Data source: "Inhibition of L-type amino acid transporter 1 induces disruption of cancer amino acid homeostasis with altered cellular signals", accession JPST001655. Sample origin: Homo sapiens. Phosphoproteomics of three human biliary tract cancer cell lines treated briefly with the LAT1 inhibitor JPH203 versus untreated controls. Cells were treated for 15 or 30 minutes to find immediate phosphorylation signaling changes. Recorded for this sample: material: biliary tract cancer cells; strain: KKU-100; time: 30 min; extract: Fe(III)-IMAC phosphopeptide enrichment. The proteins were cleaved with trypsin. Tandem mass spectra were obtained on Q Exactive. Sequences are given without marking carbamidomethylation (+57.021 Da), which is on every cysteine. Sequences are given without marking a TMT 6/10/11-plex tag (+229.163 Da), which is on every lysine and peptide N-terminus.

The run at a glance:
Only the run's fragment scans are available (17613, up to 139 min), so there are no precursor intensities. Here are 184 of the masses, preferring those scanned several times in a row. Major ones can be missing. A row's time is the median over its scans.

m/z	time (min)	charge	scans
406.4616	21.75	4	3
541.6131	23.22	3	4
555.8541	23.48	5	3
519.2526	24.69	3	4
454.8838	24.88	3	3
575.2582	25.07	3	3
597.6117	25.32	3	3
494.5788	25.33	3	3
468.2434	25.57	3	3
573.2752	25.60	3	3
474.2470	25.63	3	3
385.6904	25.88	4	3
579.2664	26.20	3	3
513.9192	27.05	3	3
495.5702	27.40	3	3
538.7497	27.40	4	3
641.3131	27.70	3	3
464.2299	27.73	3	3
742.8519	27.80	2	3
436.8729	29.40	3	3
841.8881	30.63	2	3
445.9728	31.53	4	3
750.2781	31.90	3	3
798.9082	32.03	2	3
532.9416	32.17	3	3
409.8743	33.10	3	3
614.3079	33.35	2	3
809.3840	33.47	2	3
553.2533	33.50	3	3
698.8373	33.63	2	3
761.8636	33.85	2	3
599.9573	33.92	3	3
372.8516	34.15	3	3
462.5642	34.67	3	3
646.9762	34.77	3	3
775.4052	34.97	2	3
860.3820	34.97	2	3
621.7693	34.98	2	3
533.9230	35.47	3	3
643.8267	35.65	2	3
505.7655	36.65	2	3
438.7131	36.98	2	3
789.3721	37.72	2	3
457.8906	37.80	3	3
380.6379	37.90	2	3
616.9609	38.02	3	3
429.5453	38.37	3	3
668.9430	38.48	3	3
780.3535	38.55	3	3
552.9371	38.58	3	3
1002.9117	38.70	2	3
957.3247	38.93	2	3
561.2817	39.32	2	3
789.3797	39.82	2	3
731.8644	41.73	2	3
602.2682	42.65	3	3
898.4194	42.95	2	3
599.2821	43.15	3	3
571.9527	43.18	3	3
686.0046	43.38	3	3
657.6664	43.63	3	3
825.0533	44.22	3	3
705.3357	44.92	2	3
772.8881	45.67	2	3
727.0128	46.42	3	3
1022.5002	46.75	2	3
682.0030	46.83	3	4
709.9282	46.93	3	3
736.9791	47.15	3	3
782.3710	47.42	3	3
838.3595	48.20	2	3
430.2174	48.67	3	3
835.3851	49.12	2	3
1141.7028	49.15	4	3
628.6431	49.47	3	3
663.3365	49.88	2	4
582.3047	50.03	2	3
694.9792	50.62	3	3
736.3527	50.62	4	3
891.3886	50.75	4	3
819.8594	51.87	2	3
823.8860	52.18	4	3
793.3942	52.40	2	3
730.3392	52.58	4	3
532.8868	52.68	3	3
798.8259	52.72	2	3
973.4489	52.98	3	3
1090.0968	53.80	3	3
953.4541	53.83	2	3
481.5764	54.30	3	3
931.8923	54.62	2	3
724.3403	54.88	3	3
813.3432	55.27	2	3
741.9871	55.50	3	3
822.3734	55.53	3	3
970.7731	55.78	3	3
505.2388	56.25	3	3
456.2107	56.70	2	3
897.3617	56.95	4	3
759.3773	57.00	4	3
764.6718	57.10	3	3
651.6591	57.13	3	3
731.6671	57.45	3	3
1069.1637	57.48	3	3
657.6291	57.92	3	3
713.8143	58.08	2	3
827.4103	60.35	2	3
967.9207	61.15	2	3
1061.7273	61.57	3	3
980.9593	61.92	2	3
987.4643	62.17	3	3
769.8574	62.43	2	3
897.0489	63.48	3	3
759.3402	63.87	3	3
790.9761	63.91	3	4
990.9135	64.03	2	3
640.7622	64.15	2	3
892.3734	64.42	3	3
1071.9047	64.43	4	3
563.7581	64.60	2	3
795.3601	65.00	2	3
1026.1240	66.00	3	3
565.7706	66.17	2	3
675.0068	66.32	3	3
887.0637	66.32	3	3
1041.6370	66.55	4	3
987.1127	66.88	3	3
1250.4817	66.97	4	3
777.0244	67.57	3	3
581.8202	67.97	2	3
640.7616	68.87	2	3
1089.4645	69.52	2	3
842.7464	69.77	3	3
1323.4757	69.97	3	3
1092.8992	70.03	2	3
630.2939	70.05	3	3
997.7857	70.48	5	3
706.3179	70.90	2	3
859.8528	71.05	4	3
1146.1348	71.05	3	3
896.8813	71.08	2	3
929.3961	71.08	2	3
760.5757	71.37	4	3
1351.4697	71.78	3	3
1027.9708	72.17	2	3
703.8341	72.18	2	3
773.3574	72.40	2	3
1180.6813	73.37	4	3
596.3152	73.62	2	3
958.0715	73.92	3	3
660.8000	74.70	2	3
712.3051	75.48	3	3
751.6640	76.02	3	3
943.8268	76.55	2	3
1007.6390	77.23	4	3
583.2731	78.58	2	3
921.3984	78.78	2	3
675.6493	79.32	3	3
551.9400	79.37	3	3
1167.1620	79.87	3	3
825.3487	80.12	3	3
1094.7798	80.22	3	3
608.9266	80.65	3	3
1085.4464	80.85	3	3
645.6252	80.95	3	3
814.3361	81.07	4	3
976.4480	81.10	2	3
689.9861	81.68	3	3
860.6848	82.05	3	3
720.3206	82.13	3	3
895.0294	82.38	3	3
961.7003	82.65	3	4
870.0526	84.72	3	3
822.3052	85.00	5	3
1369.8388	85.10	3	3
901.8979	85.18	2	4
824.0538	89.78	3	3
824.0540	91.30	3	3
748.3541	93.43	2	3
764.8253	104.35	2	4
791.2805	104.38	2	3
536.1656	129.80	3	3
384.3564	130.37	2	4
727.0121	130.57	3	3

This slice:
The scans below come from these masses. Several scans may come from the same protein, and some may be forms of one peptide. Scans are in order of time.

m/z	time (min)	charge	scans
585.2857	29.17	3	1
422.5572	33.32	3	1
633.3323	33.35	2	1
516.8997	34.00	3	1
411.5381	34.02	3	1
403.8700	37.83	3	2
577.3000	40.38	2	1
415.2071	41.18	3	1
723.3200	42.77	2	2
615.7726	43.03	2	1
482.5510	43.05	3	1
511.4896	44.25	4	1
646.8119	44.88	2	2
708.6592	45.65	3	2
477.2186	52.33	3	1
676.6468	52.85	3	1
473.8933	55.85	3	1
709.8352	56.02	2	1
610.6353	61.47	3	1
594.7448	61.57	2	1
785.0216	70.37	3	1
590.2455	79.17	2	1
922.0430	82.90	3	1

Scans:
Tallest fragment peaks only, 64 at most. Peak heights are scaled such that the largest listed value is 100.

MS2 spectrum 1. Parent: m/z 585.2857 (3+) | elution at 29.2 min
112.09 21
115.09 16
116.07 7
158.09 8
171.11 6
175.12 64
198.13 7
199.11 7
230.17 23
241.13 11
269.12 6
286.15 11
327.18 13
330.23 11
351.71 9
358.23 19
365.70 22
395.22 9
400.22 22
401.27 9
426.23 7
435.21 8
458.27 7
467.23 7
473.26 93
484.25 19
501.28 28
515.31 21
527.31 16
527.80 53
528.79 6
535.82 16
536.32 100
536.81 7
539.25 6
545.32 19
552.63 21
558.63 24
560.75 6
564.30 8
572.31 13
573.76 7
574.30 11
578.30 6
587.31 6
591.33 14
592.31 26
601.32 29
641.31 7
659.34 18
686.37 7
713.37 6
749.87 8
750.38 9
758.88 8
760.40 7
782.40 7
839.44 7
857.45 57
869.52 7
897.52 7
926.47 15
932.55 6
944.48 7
Proposed sequence: QDTRS[Phospho]PTSAPTQR
Posterior probability: 99%
Close rivals: none in contention
Assignments: 473.26 = b2; 175.12 = y1; 857.45 = y8; 501.28 = y4; 592.31 = y11-H3PO4(2+); 230.17 = tag ion; 400.22 = b5-H3PO4(2+); 365.70 = b4(2+); 552.63 = prec-H3PO4(3+); 112.09 = imm. R-NH3; 484.25 = y4-NH3; 358.23 = b1; 659.34 = y6; 926.47 = y9-H3PO4; 572.31 = y5; 574.30 = b3; 330.23 = a1; 286.15 = y2-NH3; 158.09 = y1-NH3; 760.40 = y7; 839.44 = y8-H2O; 199.11 = internal-PT; 641.31 = y11(2+); 171.11 = internal-PT-CO; 578.30 = b9-H3PO4(2+); 713.37 = b4-NH3; 539.25 = b7-H2O(2+)

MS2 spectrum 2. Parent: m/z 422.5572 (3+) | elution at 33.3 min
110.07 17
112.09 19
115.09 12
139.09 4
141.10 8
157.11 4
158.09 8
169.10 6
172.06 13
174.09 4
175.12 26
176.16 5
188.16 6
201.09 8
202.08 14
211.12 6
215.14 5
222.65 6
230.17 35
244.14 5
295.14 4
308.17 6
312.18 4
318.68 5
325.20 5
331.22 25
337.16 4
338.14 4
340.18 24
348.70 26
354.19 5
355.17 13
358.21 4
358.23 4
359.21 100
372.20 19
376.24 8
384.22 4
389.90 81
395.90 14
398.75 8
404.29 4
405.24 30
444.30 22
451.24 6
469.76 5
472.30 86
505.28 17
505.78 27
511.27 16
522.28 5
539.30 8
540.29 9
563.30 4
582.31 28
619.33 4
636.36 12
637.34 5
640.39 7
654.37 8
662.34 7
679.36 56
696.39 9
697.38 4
Proposed sequence: EIPARQS[Phospho]R
Posterior probability: 99%
Close rivals: none in contention
Assignments: 359.21 = b1; 472.30 = b2; 389.90 = prec-H3PO4(3+); 230.17 = tag ion; 405.24 = y7-H3PO4(2+); 175.12 = y1; 348.70 = y6-H3PO4(2+); 331.22 = a1; 444.30 = a2; 112.09 = imm. R-NH3; 372.20 = y3-H3PO4; 696.39 = y6-H3PO4; 158.09 = y1-NH3; 141.10 = internal-PA-CO; 398.75 = b5(2+); 640.39 = b4; 169.10 = internal-PA; 244.14 = y2-H3PO4; 325.20 = internal-PAR; 157.11 = y1-H2O

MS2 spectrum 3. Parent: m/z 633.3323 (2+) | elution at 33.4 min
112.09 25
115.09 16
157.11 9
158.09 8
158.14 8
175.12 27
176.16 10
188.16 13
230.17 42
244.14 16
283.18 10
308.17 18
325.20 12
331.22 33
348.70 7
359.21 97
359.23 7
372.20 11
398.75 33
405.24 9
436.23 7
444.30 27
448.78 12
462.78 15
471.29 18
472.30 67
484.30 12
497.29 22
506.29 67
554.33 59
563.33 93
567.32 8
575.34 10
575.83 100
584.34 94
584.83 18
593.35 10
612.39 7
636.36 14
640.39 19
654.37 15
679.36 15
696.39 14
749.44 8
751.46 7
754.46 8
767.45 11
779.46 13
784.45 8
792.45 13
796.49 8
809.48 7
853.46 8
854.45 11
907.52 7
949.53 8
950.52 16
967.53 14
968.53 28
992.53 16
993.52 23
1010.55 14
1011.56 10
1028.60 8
The same neutral mass as scan 2, in a different charge state and at about the same time. Recurring here: scan 2's b1, b2, b4, b5(2+) and y1.
Proposed sequence: EIPARQS[Phospho]R
Posterior probability: 99%
Close rivals: none in contention
Assignments: 359.21 = b1; 584.34 = prec-H3PO4(2+); 472.30 = b2; 230.17 = tag ion; 331.22 = a1; 398.75 = b5(2+); 444.30 = a2; 175.12 = y1; 112.09 = imm. R-NH3; 497.29 = b7-H3PO4(2+); 640.39 = b4; 244.14 = y2-H3PO4; 462.78 = b6(2+); 696.39 = y6-H3PO4; 779.46 = b5-NH3; 325.20 = internal-PAR; 372.20 = y3-H3PO4; 157.11 = y1-H2O; 405.24 = y7-H3PO4(2+); 158.09 = y1-NH3; 796.49 = b5; 809.48 = y7-H3PO4; 348.70 = y6-H3PO4(2+); 907.52 = b6-NH3; 612.39 = a4

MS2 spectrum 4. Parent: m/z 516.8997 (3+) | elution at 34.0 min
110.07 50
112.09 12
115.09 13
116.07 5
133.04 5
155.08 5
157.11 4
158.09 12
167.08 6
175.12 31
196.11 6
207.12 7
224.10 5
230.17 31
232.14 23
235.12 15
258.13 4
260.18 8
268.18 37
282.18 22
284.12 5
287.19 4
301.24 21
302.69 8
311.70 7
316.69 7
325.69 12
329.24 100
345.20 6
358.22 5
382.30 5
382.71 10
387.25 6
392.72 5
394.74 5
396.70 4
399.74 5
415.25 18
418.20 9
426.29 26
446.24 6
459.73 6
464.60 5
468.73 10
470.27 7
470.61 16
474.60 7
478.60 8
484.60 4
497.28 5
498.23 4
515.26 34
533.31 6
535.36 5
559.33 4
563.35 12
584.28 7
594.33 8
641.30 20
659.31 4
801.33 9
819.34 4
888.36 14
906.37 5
Proposed sequence: VPHS[Phospho]CGSPGEGR
Posterior probability: 50%
Close rivals: VPHSCGS[Phospho]PGEGR [45%]
Same sequence; the site is what is uncertain.
Assignments, assuming the first: 329.24 = b1; 110.07 = imm. H; 515.26 = y5; 175.12 = y1; 230.17 = tag ion; 426.29 = b2; 232.14 = y2; 282.18 = b3(2+); 301.24 = a1; 641.30 = y7-H2O; 235.12 = internal-PH; 888.36 = y9-H3PO4; 112.09 = imm. R-NH3; 563.35 = b3; 158.09 = y1-NH3; 468.73 = b7-H3PO4(2+); 418.20 = y4; 801.33 = y8-H2O; 316.69 = b4-H3PO4(2+); 207.12 = internal-PH-CO; 584.28 = y6-H2O; 284.12 = internal-PGE; 535.36 = a3; 155.08 = internal-PG; 133.04 = imm. C(cam); 498.23 = y5-NH3; 659.31 = y7; 157.11 = y1-H2O; 396.70 = b5-H3PO4(2+); 819.34 = y8; 258.13 = y5(2+)

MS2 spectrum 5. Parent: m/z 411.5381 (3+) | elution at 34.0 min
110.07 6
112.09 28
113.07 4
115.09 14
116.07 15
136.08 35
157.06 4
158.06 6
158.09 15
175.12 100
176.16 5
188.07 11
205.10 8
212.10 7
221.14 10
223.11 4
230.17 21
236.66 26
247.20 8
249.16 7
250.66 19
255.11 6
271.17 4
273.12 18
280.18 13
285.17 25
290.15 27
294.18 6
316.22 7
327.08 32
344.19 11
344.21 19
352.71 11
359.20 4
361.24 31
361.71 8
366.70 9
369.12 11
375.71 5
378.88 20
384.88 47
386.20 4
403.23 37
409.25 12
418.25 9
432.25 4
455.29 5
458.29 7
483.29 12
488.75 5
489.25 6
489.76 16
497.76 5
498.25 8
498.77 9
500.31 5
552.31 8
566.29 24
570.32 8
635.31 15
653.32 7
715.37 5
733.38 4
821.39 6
Proposed sequence: NRS[Phospho]YIDR
Posterior probability: 99%
Close rivals: none in contention
Assignments: 175.12 = y1; 403.23 = y3; 136.08 = imm. Y; 112.09 = imm. R-NH3; 290.15 = y2; 285.17 = b3-H3PO4(2+); 566.29 = y4; 230.17 = tag ion; 378.88 = prec-H3PO4(3+); 344.21 = b1; 250.66 = b2(2+); 273.12 = y2-NH3; 635.31 = y5-H3PO4; 158.09 = y1-NH3; 483.29 = b2-NH3; 366.70 = b4-H3PO4(2+); 316.22 = a1; 500.31 = b2; 386.20 = y3-NH3

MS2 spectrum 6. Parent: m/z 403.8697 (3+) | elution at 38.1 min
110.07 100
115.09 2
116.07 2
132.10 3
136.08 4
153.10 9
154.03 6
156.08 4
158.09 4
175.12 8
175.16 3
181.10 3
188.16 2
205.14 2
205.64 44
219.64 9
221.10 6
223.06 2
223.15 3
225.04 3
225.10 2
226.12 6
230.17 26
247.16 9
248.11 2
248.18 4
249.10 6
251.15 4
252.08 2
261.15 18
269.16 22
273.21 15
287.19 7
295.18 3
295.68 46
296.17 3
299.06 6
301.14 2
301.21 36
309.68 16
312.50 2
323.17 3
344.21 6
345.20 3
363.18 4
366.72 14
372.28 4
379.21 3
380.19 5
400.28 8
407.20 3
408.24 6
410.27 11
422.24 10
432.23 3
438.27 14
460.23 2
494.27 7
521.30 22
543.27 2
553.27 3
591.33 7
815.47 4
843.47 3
Proposed sequence: GFSPS[Phospho]HLR
Posterior probability: 70%
Close rivals: none in contention
Assignments: 110.07 = imm. H; 230.17 = tag ion; 521.30 = b3; 175.12 = y1; 591.33 = y5-H3PO4; 287.19 = b1; 408.24 = y3-NH3; 158.09 = y1-NH3; 296.17 = y5-H3PO4(2+)

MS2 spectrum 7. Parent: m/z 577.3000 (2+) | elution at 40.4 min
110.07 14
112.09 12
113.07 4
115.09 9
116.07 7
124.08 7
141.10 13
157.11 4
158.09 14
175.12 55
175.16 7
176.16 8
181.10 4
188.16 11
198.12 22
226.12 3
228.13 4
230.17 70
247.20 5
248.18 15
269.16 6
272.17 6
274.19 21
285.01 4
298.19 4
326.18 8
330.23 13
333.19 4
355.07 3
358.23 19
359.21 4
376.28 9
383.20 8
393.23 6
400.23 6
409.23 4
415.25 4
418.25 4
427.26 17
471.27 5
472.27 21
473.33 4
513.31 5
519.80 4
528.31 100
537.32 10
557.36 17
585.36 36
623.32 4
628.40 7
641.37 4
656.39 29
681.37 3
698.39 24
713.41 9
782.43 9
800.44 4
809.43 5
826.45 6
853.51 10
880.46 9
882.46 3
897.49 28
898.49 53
Proposed sequence: QGGLAGS[Phospho]VR
Posterior probability: 99%
Close rivals: none in contention
Assignments: 528.31 = prec-H3PO4(2+); 230.17 = tag ion; 175.12 = y1; 585.36 = b4; 656.39 = b5; 698.39 = y8-H3PO4; 472.27 = b3; 274.19 = y2; 358.23 = b1; 557.36 = a4; 158.09 = y1-NH3; 330.23 = a1; 112.09 = imm. R-NH3; 713.41 = b6; 782.43 = b7-H3PO4; 628.40 = a5; 400.23 = y4-H3PO4; 471.27 = y5-H3PO4; 415.25 = b2; 641.37 = y7-H3PO4; 157.11 = y1-H2O; 228.13 = internal-GGL

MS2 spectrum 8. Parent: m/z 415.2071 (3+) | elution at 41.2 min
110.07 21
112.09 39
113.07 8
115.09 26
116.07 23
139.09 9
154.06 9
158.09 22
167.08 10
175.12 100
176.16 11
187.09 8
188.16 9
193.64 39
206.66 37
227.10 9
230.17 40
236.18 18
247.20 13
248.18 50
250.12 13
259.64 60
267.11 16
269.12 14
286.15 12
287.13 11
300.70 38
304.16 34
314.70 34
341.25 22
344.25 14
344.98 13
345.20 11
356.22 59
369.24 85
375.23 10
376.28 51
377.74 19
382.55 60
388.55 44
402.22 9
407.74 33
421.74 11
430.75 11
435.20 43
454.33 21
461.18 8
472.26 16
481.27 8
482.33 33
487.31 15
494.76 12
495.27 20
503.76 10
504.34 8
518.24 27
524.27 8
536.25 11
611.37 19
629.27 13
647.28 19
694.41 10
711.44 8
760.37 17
Proposed sequence: RLET[Phospho]MER
Posterior probability: 99%
Close rivals: none in contention
Assignments: 175.12 = y1; 382.55 = prec-H3PO4(3+); 356.22 = b4-H3PO4(2+); 435.20 = y3; 230.17 = tag ion; 112.09 = imm. R-NH3; 193.64 = b1(2+); 304.16 = y2; 314.70 = b3(2+); 482.33 = b2-NH3; 518.24 = y4-H3PO4; 158.09 = y1-NH3; 611.37 = b3-NH3; 647.28 = y5-H3PO4; 760.37 = y6-H3PO4; 286.15 = y2-H2O; 287.13 = y2-NH3; 421.74 = b5-H3PO4(2+); 711.44 = b4-H3PO4

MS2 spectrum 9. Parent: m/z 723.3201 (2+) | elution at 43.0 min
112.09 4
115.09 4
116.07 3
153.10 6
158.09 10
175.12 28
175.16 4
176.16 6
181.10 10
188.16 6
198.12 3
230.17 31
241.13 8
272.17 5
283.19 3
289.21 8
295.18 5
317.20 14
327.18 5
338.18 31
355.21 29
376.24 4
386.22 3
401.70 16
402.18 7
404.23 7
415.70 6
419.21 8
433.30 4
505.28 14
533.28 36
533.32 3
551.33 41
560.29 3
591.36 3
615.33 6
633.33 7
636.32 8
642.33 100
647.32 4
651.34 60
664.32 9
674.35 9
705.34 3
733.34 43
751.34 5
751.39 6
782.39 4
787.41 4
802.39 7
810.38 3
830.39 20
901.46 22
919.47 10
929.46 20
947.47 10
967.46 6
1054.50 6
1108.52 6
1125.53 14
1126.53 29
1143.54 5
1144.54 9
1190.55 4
Proposed sequence: SSEMS[Phospho]PVPM[Oxidation]R
Posterior probability: 99%
Close rivals: none in contention
Assignments: 733.34 = b5-H3PO4; 551.33 = y5-CH4SO; 533.28 = b3; 230.17 = tag ion; 355.21 = y3-CH4SO; 175.12 = y1; 830.39 = b6-H3PO4; 929.46 = b7-H3PO4; 505.28 = a3; 317.20 = b1; 158.09 = y1-NH3; 664.32 = b4; 636.32 = a4; 419.21 = y3; 289.21 = a1; 404.23 = b2; 402.18 = y3-NH3; 615.33 = y5; 376.24 = a2; 112.09 = imm. R-NH3; 386.22 = b2-H2O

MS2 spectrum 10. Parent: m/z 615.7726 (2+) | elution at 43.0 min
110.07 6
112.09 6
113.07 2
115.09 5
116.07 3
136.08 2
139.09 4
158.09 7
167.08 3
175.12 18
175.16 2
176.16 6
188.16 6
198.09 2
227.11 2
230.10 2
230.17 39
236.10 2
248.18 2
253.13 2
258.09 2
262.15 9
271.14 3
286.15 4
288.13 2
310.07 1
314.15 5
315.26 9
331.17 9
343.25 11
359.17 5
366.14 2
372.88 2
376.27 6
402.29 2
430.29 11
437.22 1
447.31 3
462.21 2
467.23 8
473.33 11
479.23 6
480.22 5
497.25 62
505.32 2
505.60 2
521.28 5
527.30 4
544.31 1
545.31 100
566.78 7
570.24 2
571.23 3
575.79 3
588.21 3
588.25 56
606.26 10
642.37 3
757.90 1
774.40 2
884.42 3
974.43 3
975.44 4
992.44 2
Proposed sequence: LSDPCS[Phospho]SR
Posterior probability: 90%
Close rivals: LSDPCSS[Phospho]R [10%]
Same sequence; the site is what is uncertain.
Assignments, assuming the first: 545.31 = b3; 588.25 = y5-H3PO4; 230.17 = tag ion; 175.12 = y1; 430.29 = b2; 343.25 = b1; 331.17 = y3-H3PO4; 315.26 = a1; 262.15 = y2; 158.09 = y1-NH3; 566.78 = prec-H3PO4(2+); 112.09 = imm. R-NH3; 527.30 = b3-H2O; 642.37 = b4; 258.09 = internal-PC; 230.10 = internal-PC-CO; 402.29 = a2

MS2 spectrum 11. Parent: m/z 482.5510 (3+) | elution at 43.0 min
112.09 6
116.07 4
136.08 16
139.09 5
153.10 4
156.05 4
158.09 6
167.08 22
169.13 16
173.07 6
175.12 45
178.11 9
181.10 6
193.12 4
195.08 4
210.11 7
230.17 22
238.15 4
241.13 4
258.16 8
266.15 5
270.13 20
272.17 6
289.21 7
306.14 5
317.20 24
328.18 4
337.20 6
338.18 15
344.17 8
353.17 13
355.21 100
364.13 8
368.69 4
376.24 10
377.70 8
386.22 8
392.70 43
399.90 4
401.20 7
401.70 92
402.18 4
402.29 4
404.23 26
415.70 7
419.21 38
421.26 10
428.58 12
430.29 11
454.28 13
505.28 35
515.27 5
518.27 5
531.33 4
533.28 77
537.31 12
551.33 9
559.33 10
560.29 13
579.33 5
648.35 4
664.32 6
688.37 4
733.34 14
Same neutral mass as scan 9, at another charge and at about the same time. Recurring here: that scan's b1, b2, b3, b4, y1 and y3.
Proposed sequence: SSEMS[Phospho]PVPM[Oxidation]R
Posterior probability: 99%
Close rivals: none in contention
Assignments: 355.21 = y3-CH4SO; 533.28 = b3; 175.12 = y1; 419.21 = y3; 505.28 = a3; 404.23 = b2; 317.20 = b1; 230.17 = tag ion; 733.34 = b5-H3PO4; 454.28 = y4-CH4SO; 376.24 = a2; 551.33 = y5-CH4SO; 178.11 = y3-CH4SO(2+); 258.16 = y2-CH4SO; 386.22 = b2-H2O; 210.11 = y3(2+); 289.21 = a1; 401.20 = y3-H2O; 158.09 = y1-NH3; 664.32 = b4; 112.09 = imm. R-NH3; 515.27 = b3-H2O; 518.27 = y4; 402.18 = y3-NH3

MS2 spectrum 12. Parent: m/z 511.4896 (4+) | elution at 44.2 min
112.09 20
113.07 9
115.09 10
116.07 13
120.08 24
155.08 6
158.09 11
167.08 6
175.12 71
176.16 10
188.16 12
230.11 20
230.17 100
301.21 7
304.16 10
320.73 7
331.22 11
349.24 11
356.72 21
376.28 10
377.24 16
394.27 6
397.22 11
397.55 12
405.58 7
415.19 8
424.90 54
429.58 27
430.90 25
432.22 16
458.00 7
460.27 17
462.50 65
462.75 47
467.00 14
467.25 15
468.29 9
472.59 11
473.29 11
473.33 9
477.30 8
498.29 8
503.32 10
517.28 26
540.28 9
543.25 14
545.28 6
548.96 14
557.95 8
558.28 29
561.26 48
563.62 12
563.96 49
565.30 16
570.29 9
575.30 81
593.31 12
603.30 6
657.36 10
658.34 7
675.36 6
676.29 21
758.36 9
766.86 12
Proposed sequence: FT[Phospho]DT[Phospho]RKDEQER
Posterior probability: 99%
Close rivals: none in contention
Assignments: 230.17 = tag ion; 575.30 = b3-H3PO4; 175.12 = y1; 561.26 = y4; 517.28 = y6(2+); 120.08 = imm. F; 676.29 = y5; 112.09 = imm. R-NH3; 460.27 = b2-H3PO4; 432.22 = y3; 377.24 = b1; 543.25 = y4-H2O; 397.55 = y7(3+) iso1; 158.09 = y1-NH3; 349.24 = a1; 397.22 = y7(3+); 304.16 = y2; 415.19 = y3-NH3

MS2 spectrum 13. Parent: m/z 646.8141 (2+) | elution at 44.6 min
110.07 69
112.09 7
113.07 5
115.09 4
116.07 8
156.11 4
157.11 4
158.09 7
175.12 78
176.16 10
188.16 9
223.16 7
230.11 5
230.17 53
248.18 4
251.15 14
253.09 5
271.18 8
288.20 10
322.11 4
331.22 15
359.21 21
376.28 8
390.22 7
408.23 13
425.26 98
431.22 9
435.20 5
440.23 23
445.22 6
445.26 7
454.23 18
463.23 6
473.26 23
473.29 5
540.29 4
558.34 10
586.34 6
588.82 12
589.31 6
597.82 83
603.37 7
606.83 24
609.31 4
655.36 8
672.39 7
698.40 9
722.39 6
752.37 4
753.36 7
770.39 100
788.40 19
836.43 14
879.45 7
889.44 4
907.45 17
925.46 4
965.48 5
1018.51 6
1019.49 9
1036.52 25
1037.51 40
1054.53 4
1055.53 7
Proposed sequence: ENLS[Phospho]DHLR
Posterior probability: 99%
Close rivals: none in contention
Assignments: 770.39 = b5-H3PO4; 425.26 = y3; 597.82 = prec-H3PO4(2+); 175.12 = y1; 110.07 = imm. H; 230.17 = tag ion; 473.26 = b2; 359.21 = b1; 454.23 = b6-H3PO4(2+); 907.45 = b6-H3PO4; 331.22 = a1; 836.43 = y7-H3PO4; 251.15 = internal-HL; 408.23 = y3-NH3; 288.20 = y2; 558.34 = a3; 655.36 = b4-H3PO4; 271.18 = y2-NH3; 223.16 = internal-HL-CO; 112.09 = imm. R-NH3; 158.09 = y1-NH3; 445.26 = a2; 586.34 = b3; 722.39 = y6-H3PO4; 253.09 = internal-DH; 609.31 = y5-H3PO4; 157.11 = y1-H2O; 540.29 = y4

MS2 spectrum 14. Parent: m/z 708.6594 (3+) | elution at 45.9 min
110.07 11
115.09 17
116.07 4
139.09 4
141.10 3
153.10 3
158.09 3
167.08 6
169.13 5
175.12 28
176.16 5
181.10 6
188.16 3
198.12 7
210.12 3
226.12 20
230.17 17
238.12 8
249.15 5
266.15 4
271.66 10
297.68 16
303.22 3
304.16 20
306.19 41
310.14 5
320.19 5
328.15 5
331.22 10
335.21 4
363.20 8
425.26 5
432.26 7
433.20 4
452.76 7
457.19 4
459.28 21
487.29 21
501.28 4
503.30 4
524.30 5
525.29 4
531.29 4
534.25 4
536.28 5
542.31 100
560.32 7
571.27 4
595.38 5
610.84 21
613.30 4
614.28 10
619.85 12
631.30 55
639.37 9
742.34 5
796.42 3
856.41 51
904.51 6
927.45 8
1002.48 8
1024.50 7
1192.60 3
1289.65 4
Proposed sequence: TQT[Phospho]PPVS[Phospho]PAPQPTEER
Posterior probability: 99%
Close rivals: none in contention
Assignments: 542.31 = b3-H3PO4; 631.30 = y5; 856.41 = y7; 175.12 = y1; 459.28 = b2; 304.16 = y2; 226.12 = internal-PQ; 230.17 = tag ion; 331.22 = b1; 614.28 = y5-NH3; 639.37 = b4-H3PO4; 1002.48 = b7-H3PO4; 927.45 = y8; 198.12 = internal-PQ-CO; 1024.50 = y9; 742.34 = y6-NH3; 328.15 = internal-PTE; 310.14 = internal-PTE-H2O; 433.20 = y3; 1289.65 = y12-H3PO4; 457.19 = internal-PTEE; 534.25 = y4; 266.15 = internal-PAP; 613.30 = y5-H2O; 158.09 = y1-NH3; 1192.60 = y11-H3PO4; 303.22 = a1

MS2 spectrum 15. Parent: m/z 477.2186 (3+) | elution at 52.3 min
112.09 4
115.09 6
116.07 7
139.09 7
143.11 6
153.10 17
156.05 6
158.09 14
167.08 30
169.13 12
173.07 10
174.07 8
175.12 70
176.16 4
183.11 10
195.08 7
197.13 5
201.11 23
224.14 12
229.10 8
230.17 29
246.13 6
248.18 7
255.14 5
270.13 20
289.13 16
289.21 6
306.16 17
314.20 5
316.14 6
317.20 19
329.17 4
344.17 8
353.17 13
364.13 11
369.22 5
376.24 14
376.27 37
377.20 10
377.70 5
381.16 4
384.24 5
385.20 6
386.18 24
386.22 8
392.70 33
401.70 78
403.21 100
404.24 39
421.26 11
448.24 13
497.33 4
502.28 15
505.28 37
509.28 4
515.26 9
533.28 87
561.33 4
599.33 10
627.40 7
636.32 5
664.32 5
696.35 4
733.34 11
Against scan 9, this peptide measures about 15.99 Da lighter. Recurring here: scan 9's b1, b2, b3, b4 and y1. Shifted by that mass: scan 9's y3 to 403.21, y5 to 599.33.
Proposed sequence: SSEMS[Phospho]PVPMR
Posterior probability: 99%
Close rivals: none in contention
Assignments: 403.21 = y3; 533.28 = b3; 175.12 = y1; 404.24 = b2; 505.28 = a3; 230.17 = tag ion; 386.18 = y3-NH3; 201.11 = internal-PM-CO; 317.20 = b1; 306.16 = y2; 289.13 = y2-NH3; 502.28 = y4; 158.09 = y1-NH3; 376.24 = a2; 169.13 = internal-PV-CO; 733.34 = b5-H3PO4; 599.33 = y5; 515.26 = b3-H2O; 229.10 = internal-PM; 386.22 = b2-H2O; 289.21 = a1; 385.20 = y3-H2O; 664.32 = b4; 636.32 = a4; 197.13 = internal-PV; 112.09 = imm. R-NH3

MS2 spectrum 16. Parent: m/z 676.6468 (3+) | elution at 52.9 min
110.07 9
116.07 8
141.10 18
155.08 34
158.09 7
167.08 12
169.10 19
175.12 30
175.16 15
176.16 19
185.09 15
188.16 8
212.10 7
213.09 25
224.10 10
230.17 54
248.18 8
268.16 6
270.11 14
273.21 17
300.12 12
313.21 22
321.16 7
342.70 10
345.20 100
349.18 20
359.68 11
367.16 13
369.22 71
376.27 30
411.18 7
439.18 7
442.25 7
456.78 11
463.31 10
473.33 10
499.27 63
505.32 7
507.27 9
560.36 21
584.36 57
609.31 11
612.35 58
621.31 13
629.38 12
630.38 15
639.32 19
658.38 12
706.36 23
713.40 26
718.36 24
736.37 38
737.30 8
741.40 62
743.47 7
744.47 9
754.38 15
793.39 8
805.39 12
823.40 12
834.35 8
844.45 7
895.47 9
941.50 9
Proposed sequence: DPGLEPGPDSPGGSS[Phospho]PPR
Posterior probability: 85%
Close rivals: DPGLEPGPDSPGGS[Phospho]SPPR [15%]
Same sequence; the site is what is uncertain.
Assignments, assuming the first: 345.20 = b1; 369.22 = y3; 499.27 = b3; 741.40 = b5; 612.35 = b4; 584.36 = a4; 230.17 = tag ion; 736.37 = y8-H3PO4; 175.12 = y1; 713.40 = a5; 639.32 = y7-H3PO4; 270.11 = internal-GPD; 367.16 = internal-PGPD; 300.12 = internal-PDS; 823.40 = y9-H3PO4; 895.47 = b7; 737.30 = y7; 834.35 = y8; 212.10 = internal-PGG; 442.25 = b2; 158.09 = y1-NH3; 268.16 = internal-PGL

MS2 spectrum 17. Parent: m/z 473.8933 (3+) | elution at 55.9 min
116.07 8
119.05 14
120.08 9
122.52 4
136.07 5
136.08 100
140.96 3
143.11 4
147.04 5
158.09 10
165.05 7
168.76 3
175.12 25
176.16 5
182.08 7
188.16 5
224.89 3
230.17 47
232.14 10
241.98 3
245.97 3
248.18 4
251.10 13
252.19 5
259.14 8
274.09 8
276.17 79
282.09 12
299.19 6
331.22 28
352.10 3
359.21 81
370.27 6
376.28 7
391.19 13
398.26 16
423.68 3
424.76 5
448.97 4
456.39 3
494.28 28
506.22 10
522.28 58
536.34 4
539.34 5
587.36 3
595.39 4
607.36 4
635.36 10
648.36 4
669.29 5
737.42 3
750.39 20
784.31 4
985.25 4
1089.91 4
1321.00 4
Proposed sequence: EYLDYDDTR at M+1
Posterior probability: 99%
Close rivals: none in contention
Assignments: 136.08 = imm. Y; 359.21 = b1; 276.17 = y2; 522.28 = b2; 230.17 = tag ion; 494.28 = a2; 331.22 = a1; 175.12 = y1; 750.39 = b4; 391.19 = y3; 635.36 = b3; 158.09 = y1-NH3; 506.22 = y4; 259.14 = y2-NH3; 669.29 = y5; 607.36 = a3; 784.31 = y6

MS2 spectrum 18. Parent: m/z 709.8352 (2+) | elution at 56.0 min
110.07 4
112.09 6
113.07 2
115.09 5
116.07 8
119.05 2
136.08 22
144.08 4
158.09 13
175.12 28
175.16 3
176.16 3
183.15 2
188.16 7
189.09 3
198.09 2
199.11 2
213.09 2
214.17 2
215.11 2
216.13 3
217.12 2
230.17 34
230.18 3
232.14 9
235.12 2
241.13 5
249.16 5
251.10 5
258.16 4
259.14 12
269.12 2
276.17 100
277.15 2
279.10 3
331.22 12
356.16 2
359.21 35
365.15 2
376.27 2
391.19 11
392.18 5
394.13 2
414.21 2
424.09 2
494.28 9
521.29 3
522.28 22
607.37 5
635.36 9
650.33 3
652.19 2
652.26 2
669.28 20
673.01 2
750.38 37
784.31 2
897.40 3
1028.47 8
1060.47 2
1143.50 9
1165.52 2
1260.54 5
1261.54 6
Proposed sequence: EYLDYDDTR
Posterior probability: 99%
Close rivals: none in contention
Assignments: 276.17 = y2; 750.38 = b4; 359.21 = b1; 230.17 = tag ion; 175.12 = y1; 136.08 = imm. Y; 522.28 = b2; 669.28 = y5; 158.09 = y1-NH3; 331.22 = a1; 259.14 = y2-NH3; 391.19 = y3; 635.36 = b3; 1143.50 = b7; 494.28 = a2; 1028.47 = b6; 112.09 = imm. R-NH3; 249.16 = internal-YL-CO; 392.18 = internal-YLD; 607.37 = a3; 251.10 = internal-DY-CO; 258.16 = y2-H2O; 279.10 = internal-DY; 897.40 = y7; 784.31 = y6; 394.13 = internal-DYD; 277.15 = internal-YL; 1060.47 = y8; 652.26 = y5-NH3

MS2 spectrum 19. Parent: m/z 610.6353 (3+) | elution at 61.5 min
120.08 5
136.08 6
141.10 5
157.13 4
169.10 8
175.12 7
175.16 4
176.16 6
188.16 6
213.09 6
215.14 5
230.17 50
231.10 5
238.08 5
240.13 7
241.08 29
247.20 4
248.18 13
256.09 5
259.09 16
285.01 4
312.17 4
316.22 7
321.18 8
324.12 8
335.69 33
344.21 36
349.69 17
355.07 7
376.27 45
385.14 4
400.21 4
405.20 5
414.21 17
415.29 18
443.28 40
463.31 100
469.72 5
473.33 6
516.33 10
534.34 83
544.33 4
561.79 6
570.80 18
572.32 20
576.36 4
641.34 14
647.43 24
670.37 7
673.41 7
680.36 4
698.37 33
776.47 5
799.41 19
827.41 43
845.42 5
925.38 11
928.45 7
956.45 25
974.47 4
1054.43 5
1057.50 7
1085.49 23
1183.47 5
Proposed sequence: NVES[Phospho]GEEELASK
Posterior probability: 99%
Close rivals: none in contention
Assignments: 463.31 = y2; 534.34 = y3; 230.17 = tag ion; 376.27 = y1; 827.41 = b6-H3PO4; 443.28 = b2; 344.21 = b1; 698.37 = b5-H3PO4; 241.08 = internal-EE-H2O; 956.45 = b7-H3PO4; 647.43 = y4; 1085.49 = b8-H3PO4; 572.32 = b3; 415.29 = a2; 259.09 = internal-EE; 641.34 = b4-H3PO4; 925.38 = b6; 516.33 = y3-H2O; 316.22 = a1; 231.10 = internal-EE-CO; 1054.43 = b7; 776.47 = y5; 1183.47 = b8; 544.33 = a3

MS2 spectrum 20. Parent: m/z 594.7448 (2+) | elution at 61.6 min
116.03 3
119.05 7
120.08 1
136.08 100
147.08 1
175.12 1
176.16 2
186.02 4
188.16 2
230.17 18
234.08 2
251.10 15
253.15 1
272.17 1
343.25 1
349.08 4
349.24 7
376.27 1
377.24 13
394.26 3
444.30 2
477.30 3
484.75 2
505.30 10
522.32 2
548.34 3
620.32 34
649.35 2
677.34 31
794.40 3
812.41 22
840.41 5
Proposed sequence: FQDGYYS[Phospho]
Posterior probability: 98%
Close rivals: none in contention
Assignments: 136.08 = imm. Y; 620.32 = b3; 677.34 = b4; 812.41 = a5; 230.17 = tag ion; 251.10 = y2-H3PO4; 377.24 = b1; 505.30 = b2; 349.24 = a1; 840.41 = b5; 186.02 = y1; 349.08 = y2; 477.30 = a2; 649.35 = a4; 120.08 = imm. F

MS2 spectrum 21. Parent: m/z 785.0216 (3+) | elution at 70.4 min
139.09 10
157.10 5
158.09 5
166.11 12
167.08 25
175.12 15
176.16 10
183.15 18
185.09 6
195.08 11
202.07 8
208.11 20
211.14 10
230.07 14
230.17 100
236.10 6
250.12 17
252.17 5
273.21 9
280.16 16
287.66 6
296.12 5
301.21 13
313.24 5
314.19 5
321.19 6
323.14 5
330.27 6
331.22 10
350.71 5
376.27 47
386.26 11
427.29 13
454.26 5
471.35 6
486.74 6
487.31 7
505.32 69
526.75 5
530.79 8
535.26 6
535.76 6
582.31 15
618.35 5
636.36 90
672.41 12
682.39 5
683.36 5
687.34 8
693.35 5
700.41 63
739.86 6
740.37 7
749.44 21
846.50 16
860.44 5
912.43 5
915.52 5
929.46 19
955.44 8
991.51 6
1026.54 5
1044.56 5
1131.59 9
Proposed sequence: unknown

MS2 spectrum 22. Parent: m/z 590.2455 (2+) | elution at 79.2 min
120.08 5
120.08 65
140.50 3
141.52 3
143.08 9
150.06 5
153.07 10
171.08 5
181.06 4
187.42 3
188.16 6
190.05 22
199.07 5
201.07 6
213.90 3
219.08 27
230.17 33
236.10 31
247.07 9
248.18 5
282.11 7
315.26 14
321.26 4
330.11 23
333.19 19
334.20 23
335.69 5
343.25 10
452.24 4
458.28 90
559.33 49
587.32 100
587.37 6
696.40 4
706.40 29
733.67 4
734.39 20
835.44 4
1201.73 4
Proposed sequence: IDEFES[Phospho]M
Posterior probability: 99%
Close rivals: none in contention
Assignments: 587.32 = b3; 458.28 = b2; 120.08 = imm. F; 559.33 = a3; 230.17 = tag ion; 706.40 = a4; 219.08 = y2-H3PO4; 734.39 = b4; 315.26 = a1; 343.25 = b1; 150.06 = y1

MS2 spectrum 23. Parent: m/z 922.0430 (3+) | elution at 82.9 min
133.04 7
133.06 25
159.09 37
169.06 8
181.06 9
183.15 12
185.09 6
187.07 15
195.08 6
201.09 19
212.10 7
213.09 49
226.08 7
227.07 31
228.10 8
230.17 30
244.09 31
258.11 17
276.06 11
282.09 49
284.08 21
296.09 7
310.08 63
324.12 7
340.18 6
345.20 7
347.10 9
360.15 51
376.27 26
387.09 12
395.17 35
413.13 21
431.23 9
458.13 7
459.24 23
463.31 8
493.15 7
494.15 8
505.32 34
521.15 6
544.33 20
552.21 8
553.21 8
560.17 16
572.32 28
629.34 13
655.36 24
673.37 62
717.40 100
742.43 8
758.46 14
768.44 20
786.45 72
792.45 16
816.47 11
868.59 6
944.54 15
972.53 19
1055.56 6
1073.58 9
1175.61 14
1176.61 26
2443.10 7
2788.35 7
Proposed sequence: DNLTLWTS[Phospho]DSAGEECDAAEGAEN
Posterior probability: 45%
Close rivals: DNLTLWTSDS[Phospho]AGEECDAAEGAEN [40%]
Same sequence; the site is what is uncertain.
Assignments, assuming the first: 786.45 = b5; 673.37 = b4; 159.09 = imm. W; 244.09 = y2-H2O; 230.17 = tag ion; 572.32 = b3; 133.06 = y1; 655.36 = b4-H2O; 459.24 = b2; 768.44 = b5-H2O; 544.33 = a3; 972.53 = b6; 258.11 = internal-AGE; 944.54 = a6; 758.46 = a5; 347.10 = internal-CDA; 1073.58 = b7; 345.20 = b1; 133.04 = imm. C(cam)

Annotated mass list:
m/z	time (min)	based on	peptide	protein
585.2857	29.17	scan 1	QDTRS[Phospho]PTSAPTQR	TNS2
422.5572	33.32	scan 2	EIPARQS[Phospho]R	RAPGEF6
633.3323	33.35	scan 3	EIPARQS[Phospho]R	RAPGEF6
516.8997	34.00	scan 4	VPHS[Phospho]CGSPGEGR (site uncertain)	TNS2
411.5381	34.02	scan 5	NRS[Phospho]YIDR	DHX36
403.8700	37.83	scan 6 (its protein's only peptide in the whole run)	GFSPS[Phospho]HLR (uncertain)	NOD1, if the peptide is right (rests on one peptide)
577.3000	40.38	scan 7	QGGLAGS[Phospho]VR	CAVIN3
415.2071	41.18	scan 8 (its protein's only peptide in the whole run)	RLET[Phospho]MER	CIT (rests on one peptide)
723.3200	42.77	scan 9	SSEMS[Phospho]PVPM[Oxidation]R	RAPGEF6
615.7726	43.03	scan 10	LSDPCS[Phospho]SR (site uncertain)	NKTR
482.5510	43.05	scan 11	SSEMS[Phospho]PVPM[Oxidation]R	RAPGEF6
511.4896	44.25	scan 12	FT[Phospho]DT[Phospho]RKDEQER	EEF2
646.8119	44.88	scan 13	ENLS[Phospho]DHLR	NKTR
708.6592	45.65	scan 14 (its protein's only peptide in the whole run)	TQT[Phospho]PPVS[Phospho]PAPQPTEER	CTTN (rests on one peptide)
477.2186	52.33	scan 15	SSEMS[Phospho]PVPMR	RAPGEF6
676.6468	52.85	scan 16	DPGLEPGPDSPGGSS[Phospho]PPR (site uncertain)	PIEZO1
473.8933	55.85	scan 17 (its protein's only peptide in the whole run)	EYLDYDDTR at M+1	NOC4L (rests on one peptide)
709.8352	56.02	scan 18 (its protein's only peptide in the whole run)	EYLDYDDTR	NOC4L (rests on one peptide)
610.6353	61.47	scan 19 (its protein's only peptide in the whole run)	NVES[Phospho]GEEELASK	PGAM5 (rests on one peptide)
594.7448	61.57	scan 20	FQDGYYS[Phospho]	DHX36
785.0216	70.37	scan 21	unknown	-
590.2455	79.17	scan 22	IDEFES[Phospho]M	MSN (or a close relative)
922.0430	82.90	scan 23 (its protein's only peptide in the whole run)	DNLTLWTS[Phospho]DSAGEECDAAEGAEN (site uncertain)	YWHAQ (rests on one peptide)

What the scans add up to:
- Scans 1 and 4: 2 peptides of Tensin-2 (TNS2, Q63HR2). These scans cover residues 805-816 and 927-939 of its 1409 residues.
- Scans 2, 3, 9, 11 and 15: 2 peptides of Rap guanine nucleotide exchange factor 6 (RAPGEF6, Q8TEU7). These scans cover residues 132-139 and 1153-1162 of its 1601 residues.
- Scans 5 and 20: 2 peptides of ATP-dependent DNA/RNA helicase DHX36 (DHX36, Q9H2U1). These scans cover residues 159-165 and 1002-1008 of its 1008 residues.
- Scans 10 and 13: 2 peptides of NK-tumor recognition protein (NKTR, P30414). These scans cover residues 389-396 and 863-870 of its 1462 residues.